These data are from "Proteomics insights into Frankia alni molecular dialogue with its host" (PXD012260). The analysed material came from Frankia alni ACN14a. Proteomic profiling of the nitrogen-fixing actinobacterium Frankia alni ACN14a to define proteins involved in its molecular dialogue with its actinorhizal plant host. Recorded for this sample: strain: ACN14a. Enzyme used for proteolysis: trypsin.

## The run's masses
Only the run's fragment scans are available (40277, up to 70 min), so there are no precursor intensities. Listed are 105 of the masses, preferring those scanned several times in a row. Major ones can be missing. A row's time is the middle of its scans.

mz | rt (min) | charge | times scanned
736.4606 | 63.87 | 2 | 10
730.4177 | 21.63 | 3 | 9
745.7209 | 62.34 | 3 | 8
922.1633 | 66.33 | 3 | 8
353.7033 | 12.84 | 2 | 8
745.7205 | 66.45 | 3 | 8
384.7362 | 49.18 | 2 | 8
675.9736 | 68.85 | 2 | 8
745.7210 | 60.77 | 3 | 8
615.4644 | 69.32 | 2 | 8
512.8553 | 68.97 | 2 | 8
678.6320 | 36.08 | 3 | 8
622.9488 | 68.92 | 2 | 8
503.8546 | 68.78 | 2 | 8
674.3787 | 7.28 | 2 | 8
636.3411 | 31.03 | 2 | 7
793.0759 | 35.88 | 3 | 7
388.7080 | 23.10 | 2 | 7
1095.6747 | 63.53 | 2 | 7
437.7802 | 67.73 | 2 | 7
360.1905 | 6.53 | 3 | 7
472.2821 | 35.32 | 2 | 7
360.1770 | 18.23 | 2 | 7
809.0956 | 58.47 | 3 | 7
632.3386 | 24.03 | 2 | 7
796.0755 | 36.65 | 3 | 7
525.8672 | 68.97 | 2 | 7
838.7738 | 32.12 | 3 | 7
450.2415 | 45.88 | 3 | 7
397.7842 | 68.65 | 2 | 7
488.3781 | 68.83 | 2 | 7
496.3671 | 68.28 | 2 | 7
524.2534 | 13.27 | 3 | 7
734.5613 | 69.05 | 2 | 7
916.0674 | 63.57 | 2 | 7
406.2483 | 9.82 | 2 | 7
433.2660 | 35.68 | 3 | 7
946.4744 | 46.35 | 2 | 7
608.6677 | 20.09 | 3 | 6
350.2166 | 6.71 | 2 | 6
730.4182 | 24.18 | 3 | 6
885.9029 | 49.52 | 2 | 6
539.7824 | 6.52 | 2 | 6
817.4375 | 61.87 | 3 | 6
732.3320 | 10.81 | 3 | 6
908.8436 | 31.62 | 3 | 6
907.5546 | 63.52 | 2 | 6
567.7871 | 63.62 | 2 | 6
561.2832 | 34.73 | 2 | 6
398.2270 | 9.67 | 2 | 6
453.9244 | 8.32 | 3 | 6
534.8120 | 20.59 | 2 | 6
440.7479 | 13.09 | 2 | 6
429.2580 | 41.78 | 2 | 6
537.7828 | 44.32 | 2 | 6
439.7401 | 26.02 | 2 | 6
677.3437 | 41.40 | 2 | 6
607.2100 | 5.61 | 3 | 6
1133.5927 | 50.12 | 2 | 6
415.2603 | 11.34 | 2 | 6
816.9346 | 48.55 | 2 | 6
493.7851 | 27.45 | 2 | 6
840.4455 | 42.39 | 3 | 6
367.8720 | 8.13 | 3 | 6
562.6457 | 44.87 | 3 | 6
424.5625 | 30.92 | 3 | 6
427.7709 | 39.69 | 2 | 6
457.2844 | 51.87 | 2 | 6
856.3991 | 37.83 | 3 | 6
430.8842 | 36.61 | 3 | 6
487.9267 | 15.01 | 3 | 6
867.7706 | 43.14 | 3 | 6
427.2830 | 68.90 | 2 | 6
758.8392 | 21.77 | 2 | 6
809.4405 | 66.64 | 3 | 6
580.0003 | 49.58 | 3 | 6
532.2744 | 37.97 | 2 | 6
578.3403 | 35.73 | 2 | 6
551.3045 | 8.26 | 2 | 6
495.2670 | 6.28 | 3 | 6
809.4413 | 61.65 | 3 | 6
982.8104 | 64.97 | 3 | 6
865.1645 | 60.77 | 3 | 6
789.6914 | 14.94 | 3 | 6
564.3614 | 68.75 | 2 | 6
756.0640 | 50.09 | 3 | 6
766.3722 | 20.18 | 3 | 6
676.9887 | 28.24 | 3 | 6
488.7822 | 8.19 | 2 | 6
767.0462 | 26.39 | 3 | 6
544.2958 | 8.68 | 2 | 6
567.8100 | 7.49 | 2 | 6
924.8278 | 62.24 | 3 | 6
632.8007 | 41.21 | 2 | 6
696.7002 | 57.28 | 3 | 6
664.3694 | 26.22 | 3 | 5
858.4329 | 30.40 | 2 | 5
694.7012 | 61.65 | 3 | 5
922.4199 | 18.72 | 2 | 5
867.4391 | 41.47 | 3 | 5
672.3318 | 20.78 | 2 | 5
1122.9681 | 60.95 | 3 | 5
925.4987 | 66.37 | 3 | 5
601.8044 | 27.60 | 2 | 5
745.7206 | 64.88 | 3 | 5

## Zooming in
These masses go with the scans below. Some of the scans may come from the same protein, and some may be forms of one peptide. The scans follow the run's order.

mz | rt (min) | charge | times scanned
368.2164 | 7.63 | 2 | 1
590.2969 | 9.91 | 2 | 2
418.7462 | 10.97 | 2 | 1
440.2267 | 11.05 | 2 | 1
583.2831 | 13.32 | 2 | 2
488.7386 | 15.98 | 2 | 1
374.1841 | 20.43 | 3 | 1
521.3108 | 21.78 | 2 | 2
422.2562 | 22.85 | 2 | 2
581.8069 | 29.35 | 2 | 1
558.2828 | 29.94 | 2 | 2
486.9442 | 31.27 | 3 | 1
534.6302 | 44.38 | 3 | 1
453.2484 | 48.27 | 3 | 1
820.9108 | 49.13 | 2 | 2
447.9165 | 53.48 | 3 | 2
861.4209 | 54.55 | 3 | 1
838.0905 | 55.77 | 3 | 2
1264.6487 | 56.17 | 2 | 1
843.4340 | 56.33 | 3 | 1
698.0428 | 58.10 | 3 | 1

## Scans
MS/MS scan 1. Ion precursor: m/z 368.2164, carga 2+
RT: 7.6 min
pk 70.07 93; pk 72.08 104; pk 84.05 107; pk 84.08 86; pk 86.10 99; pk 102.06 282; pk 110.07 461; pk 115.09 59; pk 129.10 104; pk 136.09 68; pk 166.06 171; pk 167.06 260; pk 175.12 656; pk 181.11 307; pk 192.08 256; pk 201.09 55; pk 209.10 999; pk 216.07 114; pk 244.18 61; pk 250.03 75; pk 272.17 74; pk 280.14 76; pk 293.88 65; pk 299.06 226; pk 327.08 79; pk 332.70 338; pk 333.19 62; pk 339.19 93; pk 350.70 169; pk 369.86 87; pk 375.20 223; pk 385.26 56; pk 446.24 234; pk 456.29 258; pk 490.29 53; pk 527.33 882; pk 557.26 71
First choice: AHAAPLR (0.98)
Protein: Anthranilate phosphoribosyltransferase (trpD, Q0RFI3)
Marked peaks:
pk 70.07 93 "immonium P"; pk 72.08 104 "unknown"; pk 84.05 107 "unknown"; pk 84.08 86 "unknown"; pk 86.10 99 "immonium L/I"; pk 102.06 282 "unknown"; pk 110.07 461 "immonium H"; pk 115.09 59 "unknown"; pk 129.10 104 "unknown"; pk 136.09 68 "unknown"; pk 166.06 171 "unknown"; pk 167.06 260 "unknown"; pk 175.12 656 "y1"; pk 181.11 307 "a2"; pk 192.08 256 "unknown"; pk 201.09 55 "unknown"; pk 209.10 999 "b2"; pk 216.07 114 "unknown"; pk 244.18 61 "unknown"; pk 250.03 75 "unknown"; pk 272.17 74 "unknown"; pk 280.14 76 "b3"; pk 293.88 65 "unknown"; pk 299.06 226 "unknown"; pk 327.08 79 "unknown"; pk 332.70 338 "y6^2+"; pk 333.19 62 "unknown"; pk 339.19 93 "unknown"; pk 350.70 169 "unknown"; pk 369.86 87 "unknown"; pk 375.20 223 "unknown"; pk 385.26 56 "unknown"; pk 446.24 234 "unknown"; pk 456.29 258 "y4"; pk 490.29 53 "unknown"; pk 527.33 882 "y5"; pk 557.26 71 "unknown"

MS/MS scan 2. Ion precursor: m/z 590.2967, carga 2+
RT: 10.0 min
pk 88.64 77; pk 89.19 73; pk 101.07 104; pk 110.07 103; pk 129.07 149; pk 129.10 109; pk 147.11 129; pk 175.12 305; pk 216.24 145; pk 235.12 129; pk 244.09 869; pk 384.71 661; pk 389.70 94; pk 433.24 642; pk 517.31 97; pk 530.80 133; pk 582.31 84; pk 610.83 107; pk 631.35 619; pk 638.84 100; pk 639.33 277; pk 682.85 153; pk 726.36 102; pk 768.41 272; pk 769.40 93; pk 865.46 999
First choice: GADAPHNAAVTR (0.99)
Protein: Anthranilate phosphoribosyltransferase (trpD, Q0RFI3)
Marked peaks:
pk 88.64 77 "unknown"; pk 89.19 73 "unknown"; pk 101.07 104 "a2"; pk 110.07 103 "immonium H"; pk 129.07 149 "b2"; pk 129.10 109 "unknown"; pk 147.11 129 "unknown"; pk 175.12 305 "y1"; pk 216.24 145 "unknown"; pk 235.12 129 "int PH"; pk 244.09 869 "b3"; pk 384.71 661 "y7^2+"; pk 389.70 94 "unknown"; pk 433.24 642 "y8^2+"; pk 517.31 97 "y5"; pk 530.80 133 "unknown"; pk 582.31 84 "unknown"; pk 610.83 107 "unknown"; pk 631.35 619 "y6"; pk 638.84 100 "unknown"; pk 639.33 277 "unknown"; pk 682.85 153 "unknown"; pk 726.36 102 "unknown"; pk 768.41 272 "y7"; pk 769.40 93 "unknown"; pk 865.46 999 "y8"

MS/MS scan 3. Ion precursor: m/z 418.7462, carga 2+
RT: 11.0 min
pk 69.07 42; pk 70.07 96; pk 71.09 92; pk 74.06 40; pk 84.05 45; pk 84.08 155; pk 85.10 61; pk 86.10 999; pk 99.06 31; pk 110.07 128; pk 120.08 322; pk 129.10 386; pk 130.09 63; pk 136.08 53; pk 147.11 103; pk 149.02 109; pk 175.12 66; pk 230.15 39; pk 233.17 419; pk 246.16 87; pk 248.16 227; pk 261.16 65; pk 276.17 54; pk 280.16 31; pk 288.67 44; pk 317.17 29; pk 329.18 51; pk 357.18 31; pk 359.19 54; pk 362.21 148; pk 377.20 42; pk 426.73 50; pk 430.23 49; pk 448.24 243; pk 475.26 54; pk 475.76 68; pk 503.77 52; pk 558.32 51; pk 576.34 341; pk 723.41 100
First choice: IFKAETK (0.99)
Protein: Sec-independent protein translocase protein TatA (tatA, Q0RLS7)
Marked peaks:
pk 69.07 42 "unknown"; pk 70.07 96 "unknown"; pk 71.09 92 "unknown"; pk 74.06 40 "immonium T"; pk 84.05 45 "immonium E-H2O"; pk 84.08 155 "immonium K-NH3"; pk 85.10 61 "unknown"; pk 86.10 999 "immonium L/I"; pk 99.06 31 "unknown"; pk 110.07 128 "unknown"; pk 120.08 322 "immonium F"; pk 129.10 386 "y1-H2O"; pk 130.09 63 "y1-NH3"; pk 136.08 53 "unknown"; pk 147.11 103 "y1"; pk 149.02 109 "unknown"; pk 175.12 66 "unknown"; pk 230.15 39 "y2-H2O"; pk 233.17 419 "a2"; pk 246.16 87 "unknown"; pk 248.16 227 "y2"; pk 261.16 65 "b2"; pk 276.17 54 "int FK"; pk 280.16 31 "y5-NH3^2+"; pk 288.67 44 "y5^2+"; pk 317.17 29 "unknown"; pk 329.18 51 "int KAE"; pk 357.18 31 "unknown"; pk 359.19 54 "y3-H2O"; pk 362.21 148 "y6^2+"; pk 377.20 42 "y3"; pk 426.73 50 "unknown"; pk 430.23 49 "y4-H2O"; pk 448.24 243 "y4"; pk 475.26 54 "unknown"; pk 475.76 68 "unknown"; pk 503.77 52 "unknown"; pk 558.32 51 "y5-H2O"; pk 576.34 341 "y5"; pk 723.41 100 "y6"

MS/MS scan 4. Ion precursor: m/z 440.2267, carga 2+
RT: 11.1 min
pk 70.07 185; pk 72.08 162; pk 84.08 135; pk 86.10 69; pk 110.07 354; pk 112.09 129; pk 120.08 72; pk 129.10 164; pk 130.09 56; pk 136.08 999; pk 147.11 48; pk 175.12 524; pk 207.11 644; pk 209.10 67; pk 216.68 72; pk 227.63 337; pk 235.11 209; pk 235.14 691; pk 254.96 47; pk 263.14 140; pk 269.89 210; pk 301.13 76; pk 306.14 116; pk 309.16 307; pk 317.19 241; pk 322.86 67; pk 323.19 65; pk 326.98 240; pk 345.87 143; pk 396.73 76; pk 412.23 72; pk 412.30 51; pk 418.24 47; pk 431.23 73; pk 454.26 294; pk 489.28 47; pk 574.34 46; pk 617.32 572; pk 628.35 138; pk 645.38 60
First choice: YVYHAAR (0.98)
Protein: Esterase (FRAAL0236, Q0RU30)
Marked peaks:
pk 70.07 185 "unknown"; pk 72.08 162 "immonium V"; pk 84.08 135 "unknown"; pk 86.10 69 "unknown"; pk 110.07 354 "immonium H"; pk 112.09 129 "immonium R-NH3"; pk 120.08 72 "unknown"; pk 129.10 164 "unknown"; pk 130.09 56 "unknown"; pk 136.08 999 "immonium Y"; pk 147.11 48 "unknown"; pk 175.12 524 "y1"; pk 207.11 644 "unknown"; pk 209.10 67 "int HA"; pk 216.68 72 "unknown"; pk 227.63 337 "y4^2+"; pk 235.11 209 "unknown"; pk 235.14 691 "a2"; pk 254.96 47 "unknown"; pk 263.14 140 "b2"; pk 269.89 210 "unknown"; pk 301.13 76 "int YH"; pk 306.14 116 "unknown"; pk 309.16 307 "y5^2+"; pk 317.19 241 "y3"; pk 322.86 67 "unknown"; pk 323.19 65 "unknown"; pk 326.98 240 "unknown"; pk 345.87 143 "unknown"; pk 396.73 76 "unknown"; pk 412.23 72 "unknown"; pk 412.30 51 "unknown"; pk 418.24 47 "unknown"; pk 431.23 73 "unknown"; pk 454.26 294 "y4"; pk 489.28 47 "unknown"; pk 574.34 46 "unknown"; pk 617.32 572 "y5"; pk 628.35 138 "unknown"; pk 645.38 60 "unknown"

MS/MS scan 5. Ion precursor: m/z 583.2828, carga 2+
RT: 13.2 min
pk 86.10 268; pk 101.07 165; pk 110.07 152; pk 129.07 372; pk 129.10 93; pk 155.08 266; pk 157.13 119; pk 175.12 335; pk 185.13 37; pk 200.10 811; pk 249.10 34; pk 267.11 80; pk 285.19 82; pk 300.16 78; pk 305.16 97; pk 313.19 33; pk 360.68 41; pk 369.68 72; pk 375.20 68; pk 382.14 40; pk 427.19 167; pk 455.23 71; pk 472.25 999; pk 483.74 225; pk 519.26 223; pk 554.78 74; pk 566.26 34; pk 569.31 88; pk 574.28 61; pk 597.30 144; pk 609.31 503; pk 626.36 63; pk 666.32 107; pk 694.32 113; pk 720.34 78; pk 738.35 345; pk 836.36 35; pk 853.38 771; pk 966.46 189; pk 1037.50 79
First choice: GAALDEHPAER (0.99)
Protein: SigH putative RNA polymerase sigma factor (sigH, Q0RD56)
Marked peaks:
pk 86.10 268 "immonium L/I"; pk 101.07 165 "a2"; pk 110.07 152 "immonium H"; pk 129.07 372 "b2"; pk 129.10 93 "unknown"; pk 155.08 266 "unknown"; pk 157.13 119 "int AL-CO"; pk 175.12 335 "y1"; pk 185.13 37 "int AL"; pk 200.10 811 "b3"; pk 249.10 34 "int EH-H2O"; pk 267.11 80 "int EH"; pk 285.19 82 "a4"; pk 300.16 78 "int ALD"; pk 305.16 97 "y5^2+"; pk 313.19 33 "b4"; pk 360.68 41 "y6-H2O^2+"; pk 369.68 72 "y6^2+"; pk 375.20 68 "y3"; pk 382.14 40 "int DEH"; pk 427.19 167 "y7^2+"; pk 455.23 71 "y4-NH3"; pk 472.25 999 "y4"; pk 483.74 225 "y8^2+"; pk 519.26 223 "y9^2+"; pk 554.78 74 "y10^2+"; pk 566.26 34 "unknown"; pk 569.31 88 "unknown"; pk 574.28 61 "precursor-H2O^2+"; pk 597.30 144 "unknown"; pk 609.31 503 "y5"; pk 626.36 63 "unknown"; pk 666.32 107 "a7"; pk 694.32 113 "b7"; pk 720.34 78 "y6-H2O"; pk 738.35 345 "y6"; pk 836.36 35 "y7-NH3"; pk 853.38 771 "y7"; pk 966.46 189 "y8"; pk 1037.50 79 "y9"

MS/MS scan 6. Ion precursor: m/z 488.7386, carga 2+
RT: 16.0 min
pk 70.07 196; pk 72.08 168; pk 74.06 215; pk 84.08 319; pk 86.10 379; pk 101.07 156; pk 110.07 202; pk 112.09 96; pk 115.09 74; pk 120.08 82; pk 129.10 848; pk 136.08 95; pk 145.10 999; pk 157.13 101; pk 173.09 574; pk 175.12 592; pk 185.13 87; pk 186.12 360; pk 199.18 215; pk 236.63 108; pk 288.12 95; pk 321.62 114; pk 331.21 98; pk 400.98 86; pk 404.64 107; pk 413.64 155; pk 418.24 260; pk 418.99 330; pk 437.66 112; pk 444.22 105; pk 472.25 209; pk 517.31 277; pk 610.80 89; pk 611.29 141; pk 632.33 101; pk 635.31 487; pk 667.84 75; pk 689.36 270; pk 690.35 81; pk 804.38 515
First choice: TADGDVSVGR (0.99)
Protein: DUF4097 domain-containing protein (FRAAL3217, Q0RKU4)
Marked peaks:
pk 70.07 196 "unknown"; pk 72.08 168 "immonium V"; pk 74.06 215 "a1"; pk 84.08 319 "unknown"; pk 86.10 379 "unknown"; pk 101.07 156 "unknown"; pk 110.07 202 "unknown"; pk 112.09 96 "immonium R-NH3"; pk 115.09 74 "unknown"; pk 120.08 82 "unknown"; pk 129.10 848 "unknown"; pk 136.08 95 "unknown"; pk 145.10 999 "a2"; pk 157.13 101 "unknown"; pk 173.09 574 "b2"; pk 175.12 592 "y1"; pk 185.13 87 "unknown"; pk 186.12 360 "unknown"; pk 199.18 215 "unknown"; pk 236.63 108 "unknown"; pk 288.12 95 "b3"; pk 321.62 114 "unknown"; pk 331.21 98 "y3"; pk 400.98 86 "unknown"; pk 404.64 107 "unknown"; pk 413.64 155 "unknown"; pk 418.24 260 "y4"; pk 418.99 330 "unknown"; pk 437.66 112 "unknown"; pk 444.22 105 "unknown"; pk 472.25 209 "unknown"; pk 517.31 277 "y5"; pk 610.80 89 "unknown"; pk 611.29 141 "unknown"; pk 632.33 101 "y6"; pk 635.31 487 "unknown"; pk 667.84 75 "unknown"; pk 689.36 270 "y7"; pk 690.35 81 "unknown"; pk 804.38 515 "y8"

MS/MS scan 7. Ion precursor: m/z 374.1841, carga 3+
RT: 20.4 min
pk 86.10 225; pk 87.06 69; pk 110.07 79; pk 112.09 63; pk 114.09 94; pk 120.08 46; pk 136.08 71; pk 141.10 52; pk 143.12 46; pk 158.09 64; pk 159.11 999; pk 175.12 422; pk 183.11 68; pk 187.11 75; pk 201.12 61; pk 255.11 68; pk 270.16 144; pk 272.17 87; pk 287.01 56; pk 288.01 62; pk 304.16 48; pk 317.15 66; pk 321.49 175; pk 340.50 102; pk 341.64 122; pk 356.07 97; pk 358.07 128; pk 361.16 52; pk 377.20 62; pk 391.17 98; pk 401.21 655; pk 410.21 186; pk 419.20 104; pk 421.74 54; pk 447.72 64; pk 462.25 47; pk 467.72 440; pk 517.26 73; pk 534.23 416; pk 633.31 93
First choice: SVDRFDPER (0.99)
Protein: SigH putative RNA polymerase sigma factor (sigH, Q0RD56)
Marked peaks:
pk 86.10 225 "unknown"; pk 87.06 69 "unknown"; pk 110.07 79 "unknown"; pk 112.09 63 "immonium R-NH3"; pk 114.09 94 "unknown"; pk 120.08 46 "immonium F"; pk 136.08 71 "unknown"; pk 141.10 52 "unknown"; pk 143.12 46 "unknown"; pk 158.09 64 "y1-NH3"; pk 159.11 999 "a2"; pk 175.12 422 "y1"; pk 183.11 68 "unknown"; pk 187.11 75 "b2"; pk 201.12 61 "unknown"; pk 255.11 68 "unknown"; pk 270.16 144 "unknown"; pk 272.17 87 "unknown"; pk 287.01 56 "unknown"; pk 288.01 62 "unknown"; pk 304.16 48 "y2"; pk 317.15 66 "unknown"; pk 321.49 175 "unknown"; pk 340.50 102 "unknown"; pk 341.64 122 "unknown"; pk 356.07 97 "unknown"; pk 358.07 128 "unknown"; pk 361.16 52 "unknown"; pk 377.20 62 "unknown"; pk 391.17 98 "unknown"; pk 401.21 655 "y3"; pk 410.21 186 "y6^2+"; pk 419.20 104 "int DRF"; pk 421.74 54 "unknown"; pk 447.72 64 "unknown"; pk 462.25 47 "unknown"; pk 467.72 440 "y7^2+"; pk 517.26 73 "y8^2+"; pk 534.23 416 "int DRFD"; pk 633.31 93 "unknown"

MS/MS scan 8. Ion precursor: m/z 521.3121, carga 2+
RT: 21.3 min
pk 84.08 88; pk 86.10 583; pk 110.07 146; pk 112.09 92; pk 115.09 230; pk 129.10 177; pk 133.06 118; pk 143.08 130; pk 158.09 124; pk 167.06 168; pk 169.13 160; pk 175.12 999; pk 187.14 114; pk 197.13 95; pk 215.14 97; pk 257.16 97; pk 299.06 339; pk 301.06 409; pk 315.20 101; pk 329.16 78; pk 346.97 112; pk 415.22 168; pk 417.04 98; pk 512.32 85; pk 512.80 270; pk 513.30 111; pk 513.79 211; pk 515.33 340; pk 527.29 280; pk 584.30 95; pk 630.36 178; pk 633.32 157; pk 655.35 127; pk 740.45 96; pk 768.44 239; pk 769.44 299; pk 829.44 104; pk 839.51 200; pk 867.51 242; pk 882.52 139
First choice: AAIRDQLVR (0.99)
Protein: SigH putative RNA polymerase sigma factor (sigH, Q0RD56)
Marked peaks:
pk 84.08 88 "unknown"; pk 86.10 583 "immonium L/I"; pk 110.07 146 "unknown"; pk 112.09 92 "immonium R-NH3"; pk 115.09 230 "a2"; pk 129.10 177 "unknown"; pk 133.06 118 "unknown"; pk 143.08 130 "b2"; pk 158.09 124 "y1-NH3"; pk 167.06 168 "unknown"; pk 169.13 160 "unknown"; pk 175.12 999 "y1"; pk 187.14 114 "unknown"; pk 197.13 95 "unknown"; pk 215.14 97 "unknown"; pk 257.16 97 "y2-NH3"; pk 299.06 339 "unknown"; pk 301.06 409 "unknown"; pk 315.20 101 "unknown"; pk 329.16 78 "unknown"; pk 346.97 112 "unknown"; pk 415.22 168 "unknown"; pk 417.04 98 "unknown"; pk 512.32 85 "unknown"; pk 512.80 270 "precursor-NH3^2+"; pk 513.30 111 "unknown"; pk 513.79 211 "unknown"; pk 515.33 340 "y4"; pk 527.29 280 "b5"; pk 584.30 95 "unknown"; pk 630.36 178 "y5"; pk 633.32 157 "unknown"; pk 655.35 127 "b6"; pk 740.45 96 "a7"; pk 768.44 239 "b7"; pk 769.44 299 "y6-NH3"; pk 829.44 104 "unknown"; pk 839.51 200 "a8"; pk 867.51 242 "b8"; pk 882.52 139 "y7-NH3"

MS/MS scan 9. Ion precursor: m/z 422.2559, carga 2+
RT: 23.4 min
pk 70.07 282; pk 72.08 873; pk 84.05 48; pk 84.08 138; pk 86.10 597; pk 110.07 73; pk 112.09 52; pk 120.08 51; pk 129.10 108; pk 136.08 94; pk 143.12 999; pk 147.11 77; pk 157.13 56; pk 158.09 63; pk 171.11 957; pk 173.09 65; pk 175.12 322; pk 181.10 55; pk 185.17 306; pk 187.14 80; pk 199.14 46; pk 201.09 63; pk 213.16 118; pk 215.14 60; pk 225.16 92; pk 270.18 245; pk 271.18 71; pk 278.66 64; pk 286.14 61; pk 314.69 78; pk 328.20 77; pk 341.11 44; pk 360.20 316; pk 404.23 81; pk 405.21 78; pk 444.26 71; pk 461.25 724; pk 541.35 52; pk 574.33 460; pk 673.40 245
First choice: AVVITGAGR (0.85); anything else (0.15)
Protein: Acyl-CoA hydratase (FRAAL0884, Q0RSB3)
Marked peaks:
pk 70.07 282 "unknown"; pk 72.08 873 "immonium V"; pk 84.05 48 "unknown"; pk 84.08 138 "unknown"; pk 86.10 597 "immonium L/I"; pk 110.07 73 "unknown"; pk 112.09 52 "immonium R-NH3"; pk 120.08 51 "unknown"; pk 129.10 108 "unknown"; pk 136.08 94 "unknown"; pk 143.12 999 "a2"; pk 147.11 77 "unknown"; pk 157.13 56 "unknown"; pk 158.09 63 "y1-NH3"; pk 171.11 957 "b2"; pk 173.09 65 "unknown"; pk 175.12 322 "y1"; pk 181.10 55 "unknown"; pk 185.17 306 "int VI-CO"; pk 187.14 80 "int IT-CO"; pk 199.14 46 "int VV"; pk 201.09 63 "unknown"; pk 213.16 118 "int VI"; pk 215.14 60 "int IT"; pk 225.16 92 "unknown"; pk 270.18 245 "b3"; pk 271.18 71 "unknown"; pk 278.66 64 "y6-H2O^2+"; pk 286.14 61 "unknown"; pk 314.69 78 "unknown"; pk 328.20 77 "y7-H2O^2+"; pk 341.11 44 "unknown"; pk 360.20 316 "y4"; pk 404.23 81 "unknown"; pk 405.21 78 "unknown"; pk 444.26 71 "unknown"; pk 461.25 724 "y5"; pk 541.35 52 "unknown"; pk 574.33 460 "y6"; pk 673.40 245 "y7"

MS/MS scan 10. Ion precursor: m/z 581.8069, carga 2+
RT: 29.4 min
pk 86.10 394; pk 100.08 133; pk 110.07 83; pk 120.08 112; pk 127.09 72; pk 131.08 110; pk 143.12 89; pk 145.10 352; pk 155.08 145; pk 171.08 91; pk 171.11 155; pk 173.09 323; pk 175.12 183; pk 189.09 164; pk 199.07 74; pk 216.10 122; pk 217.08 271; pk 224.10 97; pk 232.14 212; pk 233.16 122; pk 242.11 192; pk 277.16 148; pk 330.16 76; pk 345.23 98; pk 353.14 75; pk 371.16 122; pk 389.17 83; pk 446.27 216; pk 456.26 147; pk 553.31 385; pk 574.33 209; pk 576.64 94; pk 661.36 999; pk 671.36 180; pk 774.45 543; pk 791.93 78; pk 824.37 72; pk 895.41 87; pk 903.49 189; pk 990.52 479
First choice: ATSELSQTLGR (0.99)
Protein: SigH putative RNA polymerase sigma factor (sigH, Q0RD56)
Marked peaks:
pk 86.10 394 "immonium L/I"; pk 100.08 133 "unknown"; pk 110.07 83 "unknown"; pk 120.08 112 "unknown"; pk 127.09 72 "unknown"; pk 131.08 110 "unknown"; pk 143.12 89 "int LG-CO"; pk 145.10 352 "a2"; pk 155.08 145 "b2-H2O"; pk 171.08 91 "int TS-H2O"; pk 171.11 155 "int LG"; pk 173.09 323 "b2"; pk 175.12 183 "y1"; pk 189.09 164 "int TS"; pk 199.07 74 "int SE-H2O"; pk 216.10 122 "int SQ"; pk 217.08 271 "int SE"; pk 224.10 97 "unknown"; pk 232.14 212 "y2"; pk 233.16 122 "unknown"; pk 242.11 192 "b3-H2O"; pk 277.16 148 "unknown"; pk 330.16 76 "int SEL"; pk 345.23 98 "y3"; pk 353.14 75 "unknown"; pk 371.16 122 "b4-H2O"; pk 389.17 83 "b4"; pk 446.27 216 "y4"; pk 456.26 147 "unknown"; pk 553.31 385 "unknown"; pk 574.33 209 "y5"; pk 576.64 94 "unknown"; pk 661.36 999 "y6"; pk 671.36 180 "unknown"; pk 774.45 543 "y7"; pk 791.93 78 "unknown"; pk 824.37 72 "unknown"; pk 895.41 87 "unknown"; pk 903.49 189 "y8"; pk 990.52 479 "y9"

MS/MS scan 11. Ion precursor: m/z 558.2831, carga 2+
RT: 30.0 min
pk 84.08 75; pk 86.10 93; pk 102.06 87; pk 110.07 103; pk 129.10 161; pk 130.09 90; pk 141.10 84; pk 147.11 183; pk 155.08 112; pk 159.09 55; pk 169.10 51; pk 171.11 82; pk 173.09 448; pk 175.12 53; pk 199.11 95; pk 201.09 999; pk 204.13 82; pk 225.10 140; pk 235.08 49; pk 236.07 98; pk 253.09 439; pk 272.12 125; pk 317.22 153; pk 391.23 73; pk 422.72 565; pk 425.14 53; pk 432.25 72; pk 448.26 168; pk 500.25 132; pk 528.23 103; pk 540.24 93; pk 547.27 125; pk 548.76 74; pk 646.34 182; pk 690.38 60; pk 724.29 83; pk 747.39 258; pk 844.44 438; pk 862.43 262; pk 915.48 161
First choice: AEAPTVDDLGK (0.99)
Protein: Transcription regulator AsnC/Lrp ligand binding domain-containing protein (FRAAL5817, Q0RDL9)
Marked peaks:
pk 84.08 75 "immonium K-NH3"; pk 86.10 93 "immonium L/I"; pk 102.06 87 "immonium E"; pk 110.07 103 "unknown"; pk 129.10 161 "y1-H2O"; pk 130.09 90 "y1-NH3"; pk 141.10 84 "int AP-CO"; pk 147.11 183 "y1"; pk 155.08 112 "unknown"; pk 159.09 55 "unknown"; pk 169.10 51 "int AP"; pk 171.11 82 "int LG"; pk 173.09 448 "a2"; pk 175.12 53 "unknown"; pk 199.11 95 "int PT"; pk 201.09 999 "b2"; pk 204.13 82 "y2"; pk 225.10 140 "unknown"; pk 235.08 49 "unknown"; pk 236.07 98 "unknown"; pk 253.09 439 "unknown"; pk 272.12 125 "b3"; pk 317.22 153 "y3"; pk 391.23 73 "unknown"; pk 422.72 565 "y8^2+"; pk 425.14 53 "unknown"; pk 432.25 72 "y4"; pk 448.26 168 "unknown"; pk 500.25 132 "unknown"; pk 528.23 103 "int PTVDD"; pk 540.24 93 "unknown"; pk 547.27 125 "y5"; pk 548.76 74 "unknown"; pk 646.34 182 "y6"; pk 690.38 60 "unknown"; pk 724.29 83 "unknown"; pk 747.39 258 "y7"; pk 844.44 438 "y8"; pk 862.43 262 "unknown"; pk 915.48 161 "y9"

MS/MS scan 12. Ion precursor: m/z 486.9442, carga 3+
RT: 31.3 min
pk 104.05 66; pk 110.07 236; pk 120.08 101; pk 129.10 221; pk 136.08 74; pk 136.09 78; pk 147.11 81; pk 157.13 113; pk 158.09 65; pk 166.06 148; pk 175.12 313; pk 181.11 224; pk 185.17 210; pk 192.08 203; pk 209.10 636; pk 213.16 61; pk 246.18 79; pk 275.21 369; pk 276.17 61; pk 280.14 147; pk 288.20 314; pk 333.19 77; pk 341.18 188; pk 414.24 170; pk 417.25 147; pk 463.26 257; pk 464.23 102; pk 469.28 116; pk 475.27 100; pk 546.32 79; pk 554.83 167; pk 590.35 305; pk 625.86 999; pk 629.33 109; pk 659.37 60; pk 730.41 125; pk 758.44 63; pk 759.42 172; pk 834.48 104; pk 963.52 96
Relative to scan 1, the neutral mass is about 723.39 Da heavier. Recurring here: that scan's b2, b3 and y1.
First choice: AHAAPLRIPDEIR (0.99)
Protein: Anthranilate phosphoribosyltransferase (trpD, Q0RFI3)
Marked peaks:
pk 104.05 66 "unknown"; pk 110.07 236 "immonium H"; pk 120.08 101 "unknown"; pk 129.10 221 "unknown"; pk 136.08 74 "unknown"; pk 136.09 78 "unknown"; pk 147.11 81 "unknown"; pk 157.13 113 "unknown"; pk 158.09 65 "y1-NH3"; pk 166.06 148 "unknown"; pk 175.12 313 "y1"; pk 181.11 224 "a2"; pk 185.17 210 "unknown"; pk 192.08 203 "unknown"; pk 209.10 636 "b2"; pk 213.16 61 "unknown"; pk 246.18 79 "unknown"; pk 275.21 369 "unknown"; pk 276.17 61 "unknown"; pk 280.14 147 "b3"; pk 288.20 314 "y2"; pk 333.19 77 "unknown"; pk 341.18 188 "unknown"; pk 414.24 170 "unknown"; pk 417.25 147 "y3"; pk 463.26 257 "y12^3+"; pk 464.23 102 "unknown"; pk 469.28 116 "unknown"; pk 475.27 100 "unknown"; pk 546.32 79 "y9-NH3^2+"; pk 554.83 167 "y9^2+"; pk 590.35 305 "y10^2+"; pk 625.86 999 "y11^2+"; pk 629.33 109 "y5"; pk 659.37 60 "unknown"; pk 730.41 125 "unknown"; pk 758.44 63 "unknown"; pk 759.42 172 "unknown"; pk 834.48 104 "unknown"; pk 963.52 96 "unknown"

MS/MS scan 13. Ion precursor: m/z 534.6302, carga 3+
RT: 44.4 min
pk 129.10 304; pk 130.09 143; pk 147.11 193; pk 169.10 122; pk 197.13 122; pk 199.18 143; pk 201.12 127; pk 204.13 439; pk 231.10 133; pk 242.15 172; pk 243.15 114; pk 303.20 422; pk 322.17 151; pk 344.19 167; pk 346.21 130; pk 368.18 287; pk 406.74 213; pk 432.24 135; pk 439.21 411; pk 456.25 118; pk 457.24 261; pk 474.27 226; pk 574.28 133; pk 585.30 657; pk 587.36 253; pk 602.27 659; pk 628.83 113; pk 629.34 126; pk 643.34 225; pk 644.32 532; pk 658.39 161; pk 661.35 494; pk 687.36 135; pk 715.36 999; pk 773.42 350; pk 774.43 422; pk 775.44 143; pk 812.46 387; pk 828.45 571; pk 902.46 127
First choice: MVHAYILIQTEVGK (0.99)
Protein: Transcription regulator AsnC/Lrp ligand binding domain-containing protein (FRAAL5817, Q0RDL9)
Marked peaks:
pk 129.10 304 "y1-H2O"; pk 130.09 143 "y1-NH3"; pk 147.11 193 "y1"; pk 169.10 122 "unknown"; pk 197.13 122 "unknown"; pk 199.18 143 "unknown"; pk 201.12 127 "unknown"; pk 204.13 439 "y2"; pk 231.10 133 "int TE"; pk 242.15 172 "int IQ"; pk 243.15 114 "unknown"; pk 303.20 422 "y3"; pk 322.17 151 "y6-H2O^2+"; pk 344.19 167 "unknown"; pk 346.21 130 "unknown"; pk 368.18 287 "b3"; pk 406.74 213 "unknown"; pk 432.24 135 "y4"; pk 439.21 411 "b4"; pk 456.25 118 "unknown"; pk 457.24 261 "unknown"; pk 474.27 226 "unknown"; pk 574.28 133 "unknown"; pk 585.30 657 "unknown"; pk 587.36 253 "unknown"; pk 602.27 659 "b5"; pk 628.83 113 "unknown"; pk 629.34 126 "unknown"; pk 643.34 225 "y6-H2O"; pk 644.32 532 "y6-NH3"; pk 658.39 161 "unknown"; pk 661.35 494 "y6"; pk 687.36 135 "a6"; pk 715.36 999 "b6"; pk 773.42 350 "unknown"; pk 774.43 422 "y7"; pk 775.44 143 "unknown"; pk 812.46 387 "unknown"; pk 828.45 571 "b7"; pk 902.46 127 "unknown"
Further peaks fit a co-eluting peptide: NKLNDLEDALQQAK [z=3] - b2 243.15, y3 346.21, y4 474.27, b5 585.30, y5 587.36, y6 658.39, y7 773.42, y8 902.46

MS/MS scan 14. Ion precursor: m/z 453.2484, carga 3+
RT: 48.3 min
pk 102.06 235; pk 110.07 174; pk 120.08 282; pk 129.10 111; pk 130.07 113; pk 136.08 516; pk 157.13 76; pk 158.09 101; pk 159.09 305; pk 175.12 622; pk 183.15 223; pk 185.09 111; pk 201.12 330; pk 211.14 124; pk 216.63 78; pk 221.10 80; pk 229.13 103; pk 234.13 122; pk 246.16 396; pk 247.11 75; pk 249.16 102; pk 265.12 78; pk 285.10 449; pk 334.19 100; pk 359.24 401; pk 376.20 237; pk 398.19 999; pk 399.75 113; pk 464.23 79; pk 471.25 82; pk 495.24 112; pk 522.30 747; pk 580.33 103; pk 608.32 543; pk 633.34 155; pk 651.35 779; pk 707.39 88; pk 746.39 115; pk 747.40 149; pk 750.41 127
First choice: M(+15.99)HLPLVEYLAR (0.99)
Protein: SigH putative RNA polymerase sigma factor (sigH, Q0RD56)
Marked peaks:
pk 102.06 235 "immonium E"; pk 110.07 174 "immonium H"; pk 120.08 282 "unknown"; pk 129.10 111 "unknown"; pk 130.07 113 "unknown"; pk 136.08 516 "immonium Y"; pk 157.13 76 "unknown"; pk 158.09 101 "y1-NH3"; pk 159.09 305 "unknown"; pk 175.12 622 "y1"; pk 183.15 223 "int LP-CO"; pk 185.09 111 "unknown"; pk 201.12 330 "unknown"; pk 211.14 124 "int LP"; pk 216.63 78 "unknown"; pk 221.10 80 "b2-CH4SO"; pk 229.13 103 "unknown"; pk 234.13 122 "unknown"; pk 246.16 396 "y2"; pk 247.11 75 "unknown"; pk 249.16 102 "unknown"; pk 265.12 78 "unknown"; pk 285.10 449 "b2"; pk 334.19 100 "b3-CH4SO"; pk 359.24 401 "y3"; pk 376.20 237 "unknown"; pk 398.19 999 "b3"; pk 399.75 113 "unknown"; pk 464.23 79 "unknown"; pk 471.25 82 "unknown"; pk 495.24 112 "b4"; pk 522.30 747 "y4"; pk 580.33 103 "a5"; pk 608.32 543 "b5"; pk 633.34 155 "y5-H2O"; pk 651.35 779 "y5"; pk 707.39 88 "b6"; pk 746.39 115 "unknown"; pk 747.40 149 "unknown"; pk 750.41 127 "y6"

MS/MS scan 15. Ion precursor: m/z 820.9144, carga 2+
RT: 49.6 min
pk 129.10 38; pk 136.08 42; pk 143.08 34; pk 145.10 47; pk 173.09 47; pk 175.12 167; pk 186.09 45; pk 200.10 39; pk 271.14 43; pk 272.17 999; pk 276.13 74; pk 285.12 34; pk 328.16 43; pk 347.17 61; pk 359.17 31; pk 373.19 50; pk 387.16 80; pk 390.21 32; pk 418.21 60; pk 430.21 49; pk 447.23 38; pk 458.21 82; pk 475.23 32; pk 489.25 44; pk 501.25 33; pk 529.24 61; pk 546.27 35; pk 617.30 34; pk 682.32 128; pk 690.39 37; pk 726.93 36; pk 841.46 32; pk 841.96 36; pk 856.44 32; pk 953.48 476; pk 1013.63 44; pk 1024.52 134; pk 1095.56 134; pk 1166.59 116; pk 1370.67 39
First choice: AAQGFAAAPPSVWDPR (0.99)
Protein: Aminocarboxymuconate-semialdehyde decarboxylase (FRAAL0296, Q0RTX4)
Marked peaks:
pk 129.10 38 "unknown"; pk 136.08 42 "unknown"; pk 143.08 34 "b2"; pk 145.10 47 "unknown"; pk 173.09 47 "unknown"; pk 175.12 167 "y1"; pk 186.09 45 "int QG"; pk 200.10 39 "int AQ"; pk 271.14 43 "b3"; pk 272.17 999 "y2"; pk 276.13 74 "int GFA"; pk 285.12 34 "unknown"; pk 328.16 43 "b4"; pk 347.17 61 "int GFAA"; pk 359.17 31 "unknown"; pk 373.19 50 "int SVW"; pk 387.16 80 "unknown"; pk 390.21 32 "unknown"; pk 418.21 60 "unknown"; pk 430.21 49 "unknown"; pk 447.23 38 "a5"; pk 458.21 82 "b5-NH3"; pk 475.23 32 "b5"; pk 489.25 44 "unknown"; pk 501.25 33 "unknown"; pk 529.24 61 "b6-NH3"; pk 546.27 35 "b6"; pk 617.30 34 "b7"; pk 682.32 128 "int PPSVWD"; pk 690.39 37 "unknown"; pk 726.93 36 "unknown"; pk 841.46 32 "unknown"; pk 841.96 36 "unknown"; pk 856.44 32 "y7"; pk 953.48 476 "y8"; pk 1013.63 44 "unknown"; pk 1024.52 134 "y9"; pk 1095.56 134 "y10"; pk 1166.59 116 "y11"; pk 1370.67 39 "y13"

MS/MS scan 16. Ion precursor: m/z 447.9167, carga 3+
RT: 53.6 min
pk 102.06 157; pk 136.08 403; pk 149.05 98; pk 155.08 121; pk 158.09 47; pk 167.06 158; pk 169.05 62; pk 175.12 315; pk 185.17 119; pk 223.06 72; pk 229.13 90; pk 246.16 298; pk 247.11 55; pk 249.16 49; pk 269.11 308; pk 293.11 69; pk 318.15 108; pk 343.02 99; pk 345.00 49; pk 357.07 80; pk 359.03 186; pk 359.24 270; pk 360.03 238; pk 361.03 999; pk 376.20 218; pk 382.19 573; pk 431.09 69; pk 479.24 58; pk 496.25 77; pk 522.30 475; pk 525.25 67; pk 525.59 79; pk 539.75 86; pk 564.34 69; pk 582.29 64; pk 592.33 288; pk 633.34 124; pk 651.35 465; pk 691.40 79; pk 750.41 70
Relative to scan 14, this peptide measures about 16.00 Da lighter. Recurring here: scan 14's y1, y2, y3, y4, y5 and y6. Shifted by that mass: that scan's b2 to 269.11, b3 to 382.19, b4 to 479.24, b5 to 592.33, b6 to 691.40.
First choice: MHLPLVEYLAR (0.99)
Protein: SigH putative RNA polymerase sigma factor (sigH, Q0RD56)
Marked peaks:
pk 102.06 157 "immonium E"; pk 136.08 403 "immonium Y"; pk 149.05 98 "unknown"; pk 155.08 121 "unknown"; pk 158.09 47 "y1-NH3"; pk 167.06 158 "unknown"; pk 169.05 62 "unknown"; pk 175.12 315 "y1"; pk 185.17 119 "unknown"; pk 223.06 72 "unknown"; pk 229.13 90 "y2-NH3"; pk 246.16 298 "y2"; pk 247.11 55 "unknown"; pk 249.16 49 "unknown"; pk 269.11 308 "b2"; pk 293.11 69 "int EY"; pk 318.15 108 "unknown"; pk 343.02 99 "unknown"; pk 345.00 49 "unknown"; pk 357.07 80 "unknown"; pk 359.03 186 "unknown"; pk 359.24 270 "y3"; pk 360.03 238 "unknown"; pk 361.03 999 "unknown"; pk 376.20 218 "unknown"; pk 382.19 573 "b3"; pk 431.09 69 "unknown"; pk 479.24 58 "b4"; pk 496.25 77 "unknown"; pk 522.30 475 "y4"; pk 525.25 67 "unknown"; pk 525.59 79 "unknown"; pk 539.75 86 "unknown"; pk 564.34 69 "unknown"; pk 582.29 64 "unknown"; pk 592.33 288 "b5"; pk 633.34 124 "y5-H2O"; pk 651.35 465 "y5"; pk 691.40 79 "b6"; pk 750.41 70 "y6"

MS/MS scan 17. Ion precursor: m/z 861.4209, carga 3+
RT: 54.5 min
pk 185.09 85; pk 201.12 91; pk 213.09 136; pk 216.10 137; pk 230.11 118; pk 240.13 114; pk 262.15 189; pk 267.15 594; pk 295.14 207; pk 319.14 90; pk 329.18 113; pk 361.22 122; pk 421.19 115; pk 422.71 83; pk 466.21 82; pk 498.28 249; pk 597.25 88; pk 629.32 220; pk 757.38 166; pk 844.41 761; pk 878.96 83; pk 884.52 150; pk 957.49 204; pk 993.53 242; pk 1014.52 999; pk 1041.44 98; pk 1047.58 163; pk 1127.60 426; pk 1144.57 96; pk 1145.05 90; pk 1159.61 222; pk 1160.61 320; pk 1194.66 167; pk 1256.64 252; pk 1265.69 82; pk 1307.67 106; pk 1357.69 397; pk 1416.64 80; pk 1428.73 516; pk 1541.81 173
First choice: FFGNMTQSQIATELGISQMHVSR (0.99)
Protein: SigH putative RNA polymerase sigma factor (sigH, Q0RD56)
Marked peaks:
pk 185.09 85 "unknown"; pk 201.12 91 "unknown"; pk 213.09 136 "unknown"; pk 216.10 137 "int QS"; pk 230.11 118 "int TQ"; pk 240.13 114 "unknown"; pk 262.15 189 "y2"; pk 267.15 594 "a2"; pk 295.14 207 "b2"; pk 319.14 90 "int FGN"; pk 329.18 113 "int SQI"; pk 361.22 122 "y3"; pk 421.19 115 "unknown"; pk 422.71 83 "y7^2+"; pk 466.21 82 "b4"; pk 498.28 249 "y4"; pk 597.25 88 "b5"; pk 629.32 220 "y5"; pk 757.38 166 "y6"; pk 844.41 761 "y7"; pk 878.96 83 "y16^2+"; pk 884.52 150 "unknown"; pk 957.49 204 "y8"; pk 993.53 242 "unknown"; pk 1014.52 999 "y9"; pk 1041.44 98 "b9"; pk 1047.58 163 "unknown"; pk 1127.60 426 "y10"; pk 1144.57 96 "y21^2+"; pk 1145.05 90 "unknown"; pk 1159.61 222 "unknown"; pk 1160.61 320 "unknown"; pk 1194.66 167 "unknown"; pk 1256.64 252 "y11"; pk 1265.69 82 "unknown"; pk 1307.67 106 "unknown"; pk 1357.69 397 "y12"; pk 1416.64 80 "unknown"; pk 1428.73 516 "y13"; pk 1541.81 173 "y14"
Further peaks fit a co-eluting peptide: VTEQAFYSLEAPVLR [z=2] - b2 201.12, y8 884.52, y9 1047.58, y10 1194.66, y11 1265.69

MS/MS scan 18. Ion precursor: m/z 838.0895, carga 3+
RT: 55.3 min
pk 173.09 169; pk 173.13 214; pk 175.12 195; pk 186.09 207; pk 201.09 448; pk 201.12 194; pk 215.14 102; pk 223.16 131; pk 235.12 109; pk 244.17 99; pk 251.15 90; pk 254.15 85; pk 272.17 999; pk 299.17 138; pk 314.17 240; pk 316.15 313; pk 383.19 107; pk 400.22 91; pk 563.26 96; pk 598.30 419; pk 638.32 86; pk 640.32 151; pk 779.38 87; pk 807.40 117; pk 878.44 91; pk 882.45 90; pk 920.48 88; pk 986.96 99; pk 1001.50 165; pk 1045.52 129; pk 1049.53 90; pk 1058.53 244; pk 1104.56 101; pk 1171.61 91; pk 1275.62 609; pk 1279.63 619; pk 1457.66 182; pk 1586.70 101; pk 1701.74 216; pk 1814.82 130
First choice: AELASVSFWAAVPHYVANPPC(+57.02)PK picked at isotope +1 (0.90)
Protein: Carboxylate--amine ligase (FRAAL2860, Q0RLV0)
Marked peaks:
pk 173.09 169 "a2"; pk 173.13 214 "unknown"; pk 175.12 195 "unknown"; pk 186.09 207 "unknown"; pk 201.09 448 "b2"; pk 201.12 194 "unknown"; pk 215.14 102 "unknown"; pk 223.16 131 "unknown"; pk 235.12 109 "unknown"; pk 244.17 99 "y2"; pk 251.15 90 "unknown"; pk 254.15 85 "unknown"; pk 272.17 999 "unknown"; pk 299.17 138 "unknown"; pk 314.17 240 "b3"; pk 316.15 313 "unknown"; pk 383.19 107 "unknown"; pk 400.22 91 "unknown"; pk 563.26 96 "unknown"; pk 598.30 419 "y5"; pk 638.32 86 "unknown"; pk 640.32 151 "y11^2+"; pk 779.38 87 "unknown"; pk 807.40 117 "unknown"; pk 878.44 91 "unknown"; pk 882.45 90 "y8"; pk 920.48 88 "unknown"; pk 986.96 99 "unknown"; pk 1001.50 165 "unknown"; pk 1045.52 129 "y9"; pk 1049.53 90 "unknown"; pk 1058.53 244 "unknown"; pk 1104.56 101 "unknown"; pk 1171.61 91 "unknown"; pk 1275.62 609 "unknown"; pk 1279.63 619 "y11"; pk 1457.66 182 "unknown"; pk 1586.70 101 "unknown"; pk 1701.74 216 "unknown"; pk 1814.82 130 "unknown"

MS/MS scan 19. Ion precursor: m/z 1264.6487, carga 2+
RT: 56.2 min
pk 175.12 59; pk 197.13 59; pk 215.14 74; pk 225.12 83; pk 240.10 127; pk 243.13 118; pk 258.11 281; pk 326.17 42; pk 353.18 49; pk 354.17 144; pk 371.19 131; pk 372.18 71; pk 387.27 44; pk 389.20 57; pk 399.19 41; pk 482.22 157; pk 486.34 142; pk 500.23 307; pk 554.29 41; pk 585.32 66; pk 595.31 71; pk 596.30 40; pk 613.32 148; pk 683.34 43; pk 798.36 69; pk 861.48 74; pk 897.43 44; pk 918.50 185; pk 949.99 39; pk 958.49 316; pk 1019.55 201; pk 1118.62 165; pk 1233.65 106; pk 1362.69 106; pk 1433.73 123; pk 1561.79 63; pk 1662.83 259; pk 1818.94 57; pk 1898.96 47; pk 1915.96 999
First choice: EIEQIPGVTQAEDVTGPYDVIVR (0.99)
Protein: Transcription regulator AsnC/Lrp ligand binding domain-containing protein (FRAAL5817, Q0RDL9)
Marked peaks:
pk 175.12 59 "y1"; pk 197.13 59 "unknown"; pk 215.14 74 "a2"; pk 225.12 83 "b2-H2O"; pk 240.10 127 "int EQ-H2O"; pk 243.13 118 "b2"; pk 258.11 281 "int EQ"; pk 326.17 42 "unknown"; pk 353.18 49 "int IEQ-H2O"; pk 354.17 144 "b3-H2O"; pk 371.19 131 "int IEQ"; pk 372.18 71 "b3"; pk 387.27 44 "y3"; pk 389.20 57 "unknown"; pk 399.19 41 "unknown"; pk 482.22 157 "b4-H2O"; pk 486.34 142 "y4"; pk 500.23 307 "b4"; pk 554.29 41 "int PGVTQA"; pk 585.32 66 "a5"; pk 595.31 71 "b5-H2O"; pk 596.30 40 "b5-NH3"; pk 613.32 148 "b5"; pk 683.34 43 "unknown"; pk 798.36 69 "unknown"; pk 861.48 74 "y7"; pk 897.43 44 "unknown"; pk 918.50 185 "y8"; pk 949.99 39 "y18-NH3^2+"; pk 958.49 316 "y18^2+"; pk 1019.55 201 "y9"; pk 1118.62 165 "y10"; pk 1233.65 106 "y11"; pk 1362.69 106 "y12"; pk 1433.73 123 "y13"; pk 1561.79 63 "y14"; pk 1662.83 259 "y15"; pk 1818.94 57 "y17"; pk 1898.96 47 "y18-NH3"; pk 1915.96 999 "unknown"

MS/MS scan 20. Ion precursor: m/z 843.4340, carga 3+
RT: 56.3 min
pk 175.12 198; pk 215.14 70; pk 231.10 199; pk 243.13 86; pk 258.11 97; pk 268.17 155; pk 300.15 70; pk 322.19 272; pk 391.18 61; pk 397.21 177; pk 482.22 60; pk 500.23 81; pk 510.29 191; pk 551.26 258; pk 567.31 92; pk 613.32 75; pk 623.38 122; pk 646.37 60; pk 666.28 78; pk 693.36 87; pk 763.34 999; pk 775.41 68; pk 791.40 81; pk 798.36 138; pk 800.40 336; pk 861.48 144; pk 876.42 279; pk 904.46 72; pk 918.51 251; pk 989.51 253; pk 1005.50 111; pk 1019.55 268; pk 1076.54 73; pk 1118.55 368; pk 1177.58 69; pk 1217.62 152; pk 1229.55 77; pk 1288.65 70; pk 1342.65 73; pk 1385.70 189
The same neutral mass as scan 19, at another charge and at about the same time. Shared peaks include scan 19's b2, b4, b5, y1, y7, y8 and y9.
First choice: EIEQIPGVTQAEDVTGPYDVIVR (0.90)
Protein: Transcription regulator AsnC/Lrp ligand binding domain-containing protein (FRAAL5817, Q0RDL9)
Marked peaks:
pk 175.12 198 "y1"; pk 215.14 70 "a2"; pk 231.10 199 "unknown"; pk 243.13 86 "b2"; pk 258.11 97 "unknown"; pk 268.17 155 "int IPG"; pk 300.15 70 "unknown"; pk 322.19 272 "unknown"; pk 391.18 61 "unknown"; pk 397.21 177 "unknown"; pk 482.22 60 "b4-H2O"; pk 500.23 81 "b4"; pk 510.29 191 "unknown"; pk 551.26 258 "unknown"; pk 567.31 92 "unknown"; pk 613.32 75 "b5"; pk 623.38 122 "unknown"; pk 646.37 60 "unknown"; pk 666.28 78 "unknown"; pk 693.36 87 "b6-NH3"; pk 763.34 999 "unknown"; pk 775.41 68 "unknown"; pk 791.40 81 "unknown"; pk 798.36 138 "unknown"; pk 800.40 336 "unknown"; pk 861.48 144 "y7"; pk 876.42 279 "unknown"; pk 904.46 72 "unknown"; pk 918.51 251 "y8"; pk 989.51 253 "unknown"; pk 1005.50 111 "unknown"; pk 1019.55 268 "y9"; pk 1076.54 73 "unknown"; pk 1118.55 368 "unknown"; pk 1177.58 69 "unknown"; pk 1217.62 152 "unknown"; pk 1229.55 77 "unknown"; pk 1288.65 70 "unknown"; pk 1342.65 73 "unknown"; pk 1385.70 189 "unknown"
Further peaks fit a co-eluting peptide: GLEPAVELLPDGGDFR [z=2] - b3 300.15, y2 322.19, b4 397.21, y5 551.26, b6 567.31, y7 763.34, y8 876.42, y9 989.51, y10 1118.55, y11 1217.62, y12 1288.65, y13 1385.70

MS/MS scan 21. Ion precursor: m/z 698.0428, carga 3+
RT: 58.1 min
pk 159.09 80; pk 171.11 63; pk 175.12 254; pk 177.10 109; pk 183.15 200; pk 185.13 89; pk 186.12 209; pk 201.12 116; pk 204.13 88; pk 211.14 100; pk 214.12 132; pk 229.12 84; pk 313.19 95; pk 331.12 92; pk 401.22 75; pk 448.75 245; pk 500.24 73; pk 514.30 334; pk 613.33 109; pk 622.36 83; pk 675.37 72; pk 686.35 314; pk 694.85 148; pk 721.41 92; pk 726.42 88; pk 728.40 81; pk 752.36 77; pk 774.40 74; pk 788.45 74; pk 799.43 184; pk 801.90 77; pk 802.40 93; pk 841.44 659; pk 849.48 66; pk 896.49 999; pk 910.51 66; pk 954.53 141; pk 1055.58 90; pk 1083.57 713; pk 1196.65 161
First choice: RVEDLLDIEIPLGDLPER (0.90)
Protein: Carboxylate--amine ligase (FRAAL2860, Q0RLV0)
Marked peaks:
pk 159.09 80 "unknown"; pk 171.11 63 "int LG"; pk 175.12 254 "y1"; pk 177.10 109 "unknown"; pk 183.15 200 "int IP-CO"; pk 185.13 89 "unknown"; pk 186.12 209 "unknown"; pk 201.12 116 "int VE-CO"; pk 204.13 88 "unknown"; pk 211.14 100 "int IP"; pk 214.12 132 "unknown"; pk 229.12 84 "int VE"; pk 313.19 95 "unknown"; pk 331.12 92 "unknown"; pk 401.22 75 "y3"; pk 448.75 245 "y8^2+"; pk 500.24 73 "b4"; pk 514.30 334 "y4"; pk 613.33 109 "b5"; pk 622.36 83 "unknown"; pk 675.37 72 "unknown"; pk 686.35 314 "y6"; pk 694.85 148 "unknown"; pk 721.41 92 "unknown"; pk 726.42 88 "b6"; pk 728.40 81 "unknown"; pk 752.36 77 "unknown"; pk 774.40 74 "unknown"; pk 788.45 74 "unknown"; pk 799.43 184 "y7"; pk 801.90 77 "unknown"; pk 802.40 93 "unknown"; pk 841.44 659 "b7"; pk 849.48 66 "unknown"; pk 896.49 999 "y8"; pk 910.51 66 "unknown"; pk 954.53 141 "b8"; pk 1055.58 90 "a9"; pk 1083.57 713 "b9"; pk 1196.65 161 "b10"

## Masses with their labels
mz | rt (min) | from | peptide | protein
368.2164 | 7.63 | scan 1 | AHAAPLR | trpD
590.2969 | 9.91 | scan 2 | GADAPHNAAVTR | trpD
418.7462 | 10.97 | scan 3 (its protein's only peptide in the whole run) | IFKAETK | tatA (rests on one peptide)
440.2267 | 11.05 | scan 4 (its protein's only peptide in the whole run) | YVYHAAR | Esterase (Q0RU30) (rests on one peptide)
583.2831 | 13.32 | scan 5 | GAALDEHPAER | sigH
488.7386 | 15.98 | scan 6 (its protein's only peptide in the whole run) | TADGDVSVGR | DUF4097 domain-containing protein (Q0RKU4) (rests on one peptide)
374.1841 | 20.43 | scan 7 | SVDRFDPER | sigH
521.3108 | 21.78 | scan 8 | AAIRDQLVR | sigH
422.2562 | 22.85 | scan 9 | AVVITGAGR | Acyl-CoA hydratase (Q0RSB3)
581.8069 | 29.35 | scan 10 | ATSELSQTLGR | sigH
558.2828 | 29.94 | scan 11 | AEAPTVDDLGK | Transcription regulator AsnC/Lrp ligand binding domain-containing protein (Q0RDL9)
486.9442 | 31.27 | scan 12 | AHAAPLRIPDEIR | trpD
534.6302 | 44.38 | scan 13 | MVHAYILIQTEVGK | Transcription regulator AsnC/Lrp ligand binding domain-containing protein (Q0RDL9)
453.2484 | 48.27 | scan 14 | M(+15.99)HLPLVEYLAR | sigH
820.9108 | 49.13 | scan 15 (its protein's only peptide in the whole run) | AAQGFAAAPPSVWDPR | Aminocarboxymuconate-semialdehyde decarboxylase (Q0RTX4) (rests on one peptide)
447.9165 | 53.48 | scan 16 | MHLPLVEYLAR | sigH
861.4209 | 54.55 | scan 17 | FFGNMTQSQIATELGISQMHVSR | sigH
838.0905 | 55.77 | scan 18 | AELASVSFWAAVPHYVANPPC(+57.02)PK picked at isotope +1 | Carboxylate--amine ligase (Q0RLV0)
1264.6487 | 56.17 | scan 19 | EIEQIPGVTQAEDVTGPYDVIVR | Transcription regulator AsnC/Lrp ligand binding domain-containing protein (Q0RDL9)
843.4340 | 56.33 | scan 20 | EIEQIPGVTQAEDVTGPYDVIVR | Transcription regulator AsnC/Lrp ligand binding domain-containing protein (Q0RDL9)
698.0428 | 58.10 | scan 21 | RVEDLLDIEIPLGDLPER | Carboxylate--amine ligase (Q0RLV0)

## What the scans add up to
- Scans 1, 2 and 12: 3 peptides of Anthranilate phosphoribosyltransferase (trpD, Q0RFI3). These scans cover residues 65-77 and 283-294 of its 369 residues.
- Scans 5, 7, 8, 10, 14, 16 and 17: 6 peptides of SigH putative RNA polymerase sigma factor (sigH, Q0RD56). These scans cover residues 8-18, 72-91, 114-122, 165-175 and 260-282 of its 299 residues.
- Scans 11, 13, 19 and 20: 3 peptides of Transcription regulator AsnC/Lrp ligand binding domain-containing protein (FRAAL5817, Q0RDL9). These scans cover residues 1-14 and 21-54 of its 77 residues.
- Scans 18 and 21: 2 peptides of Carboxylate--amine ligase (FRAAL2860, Q0RLV0). These scans cover residues 178-200 and 208-225 of its 280 residues.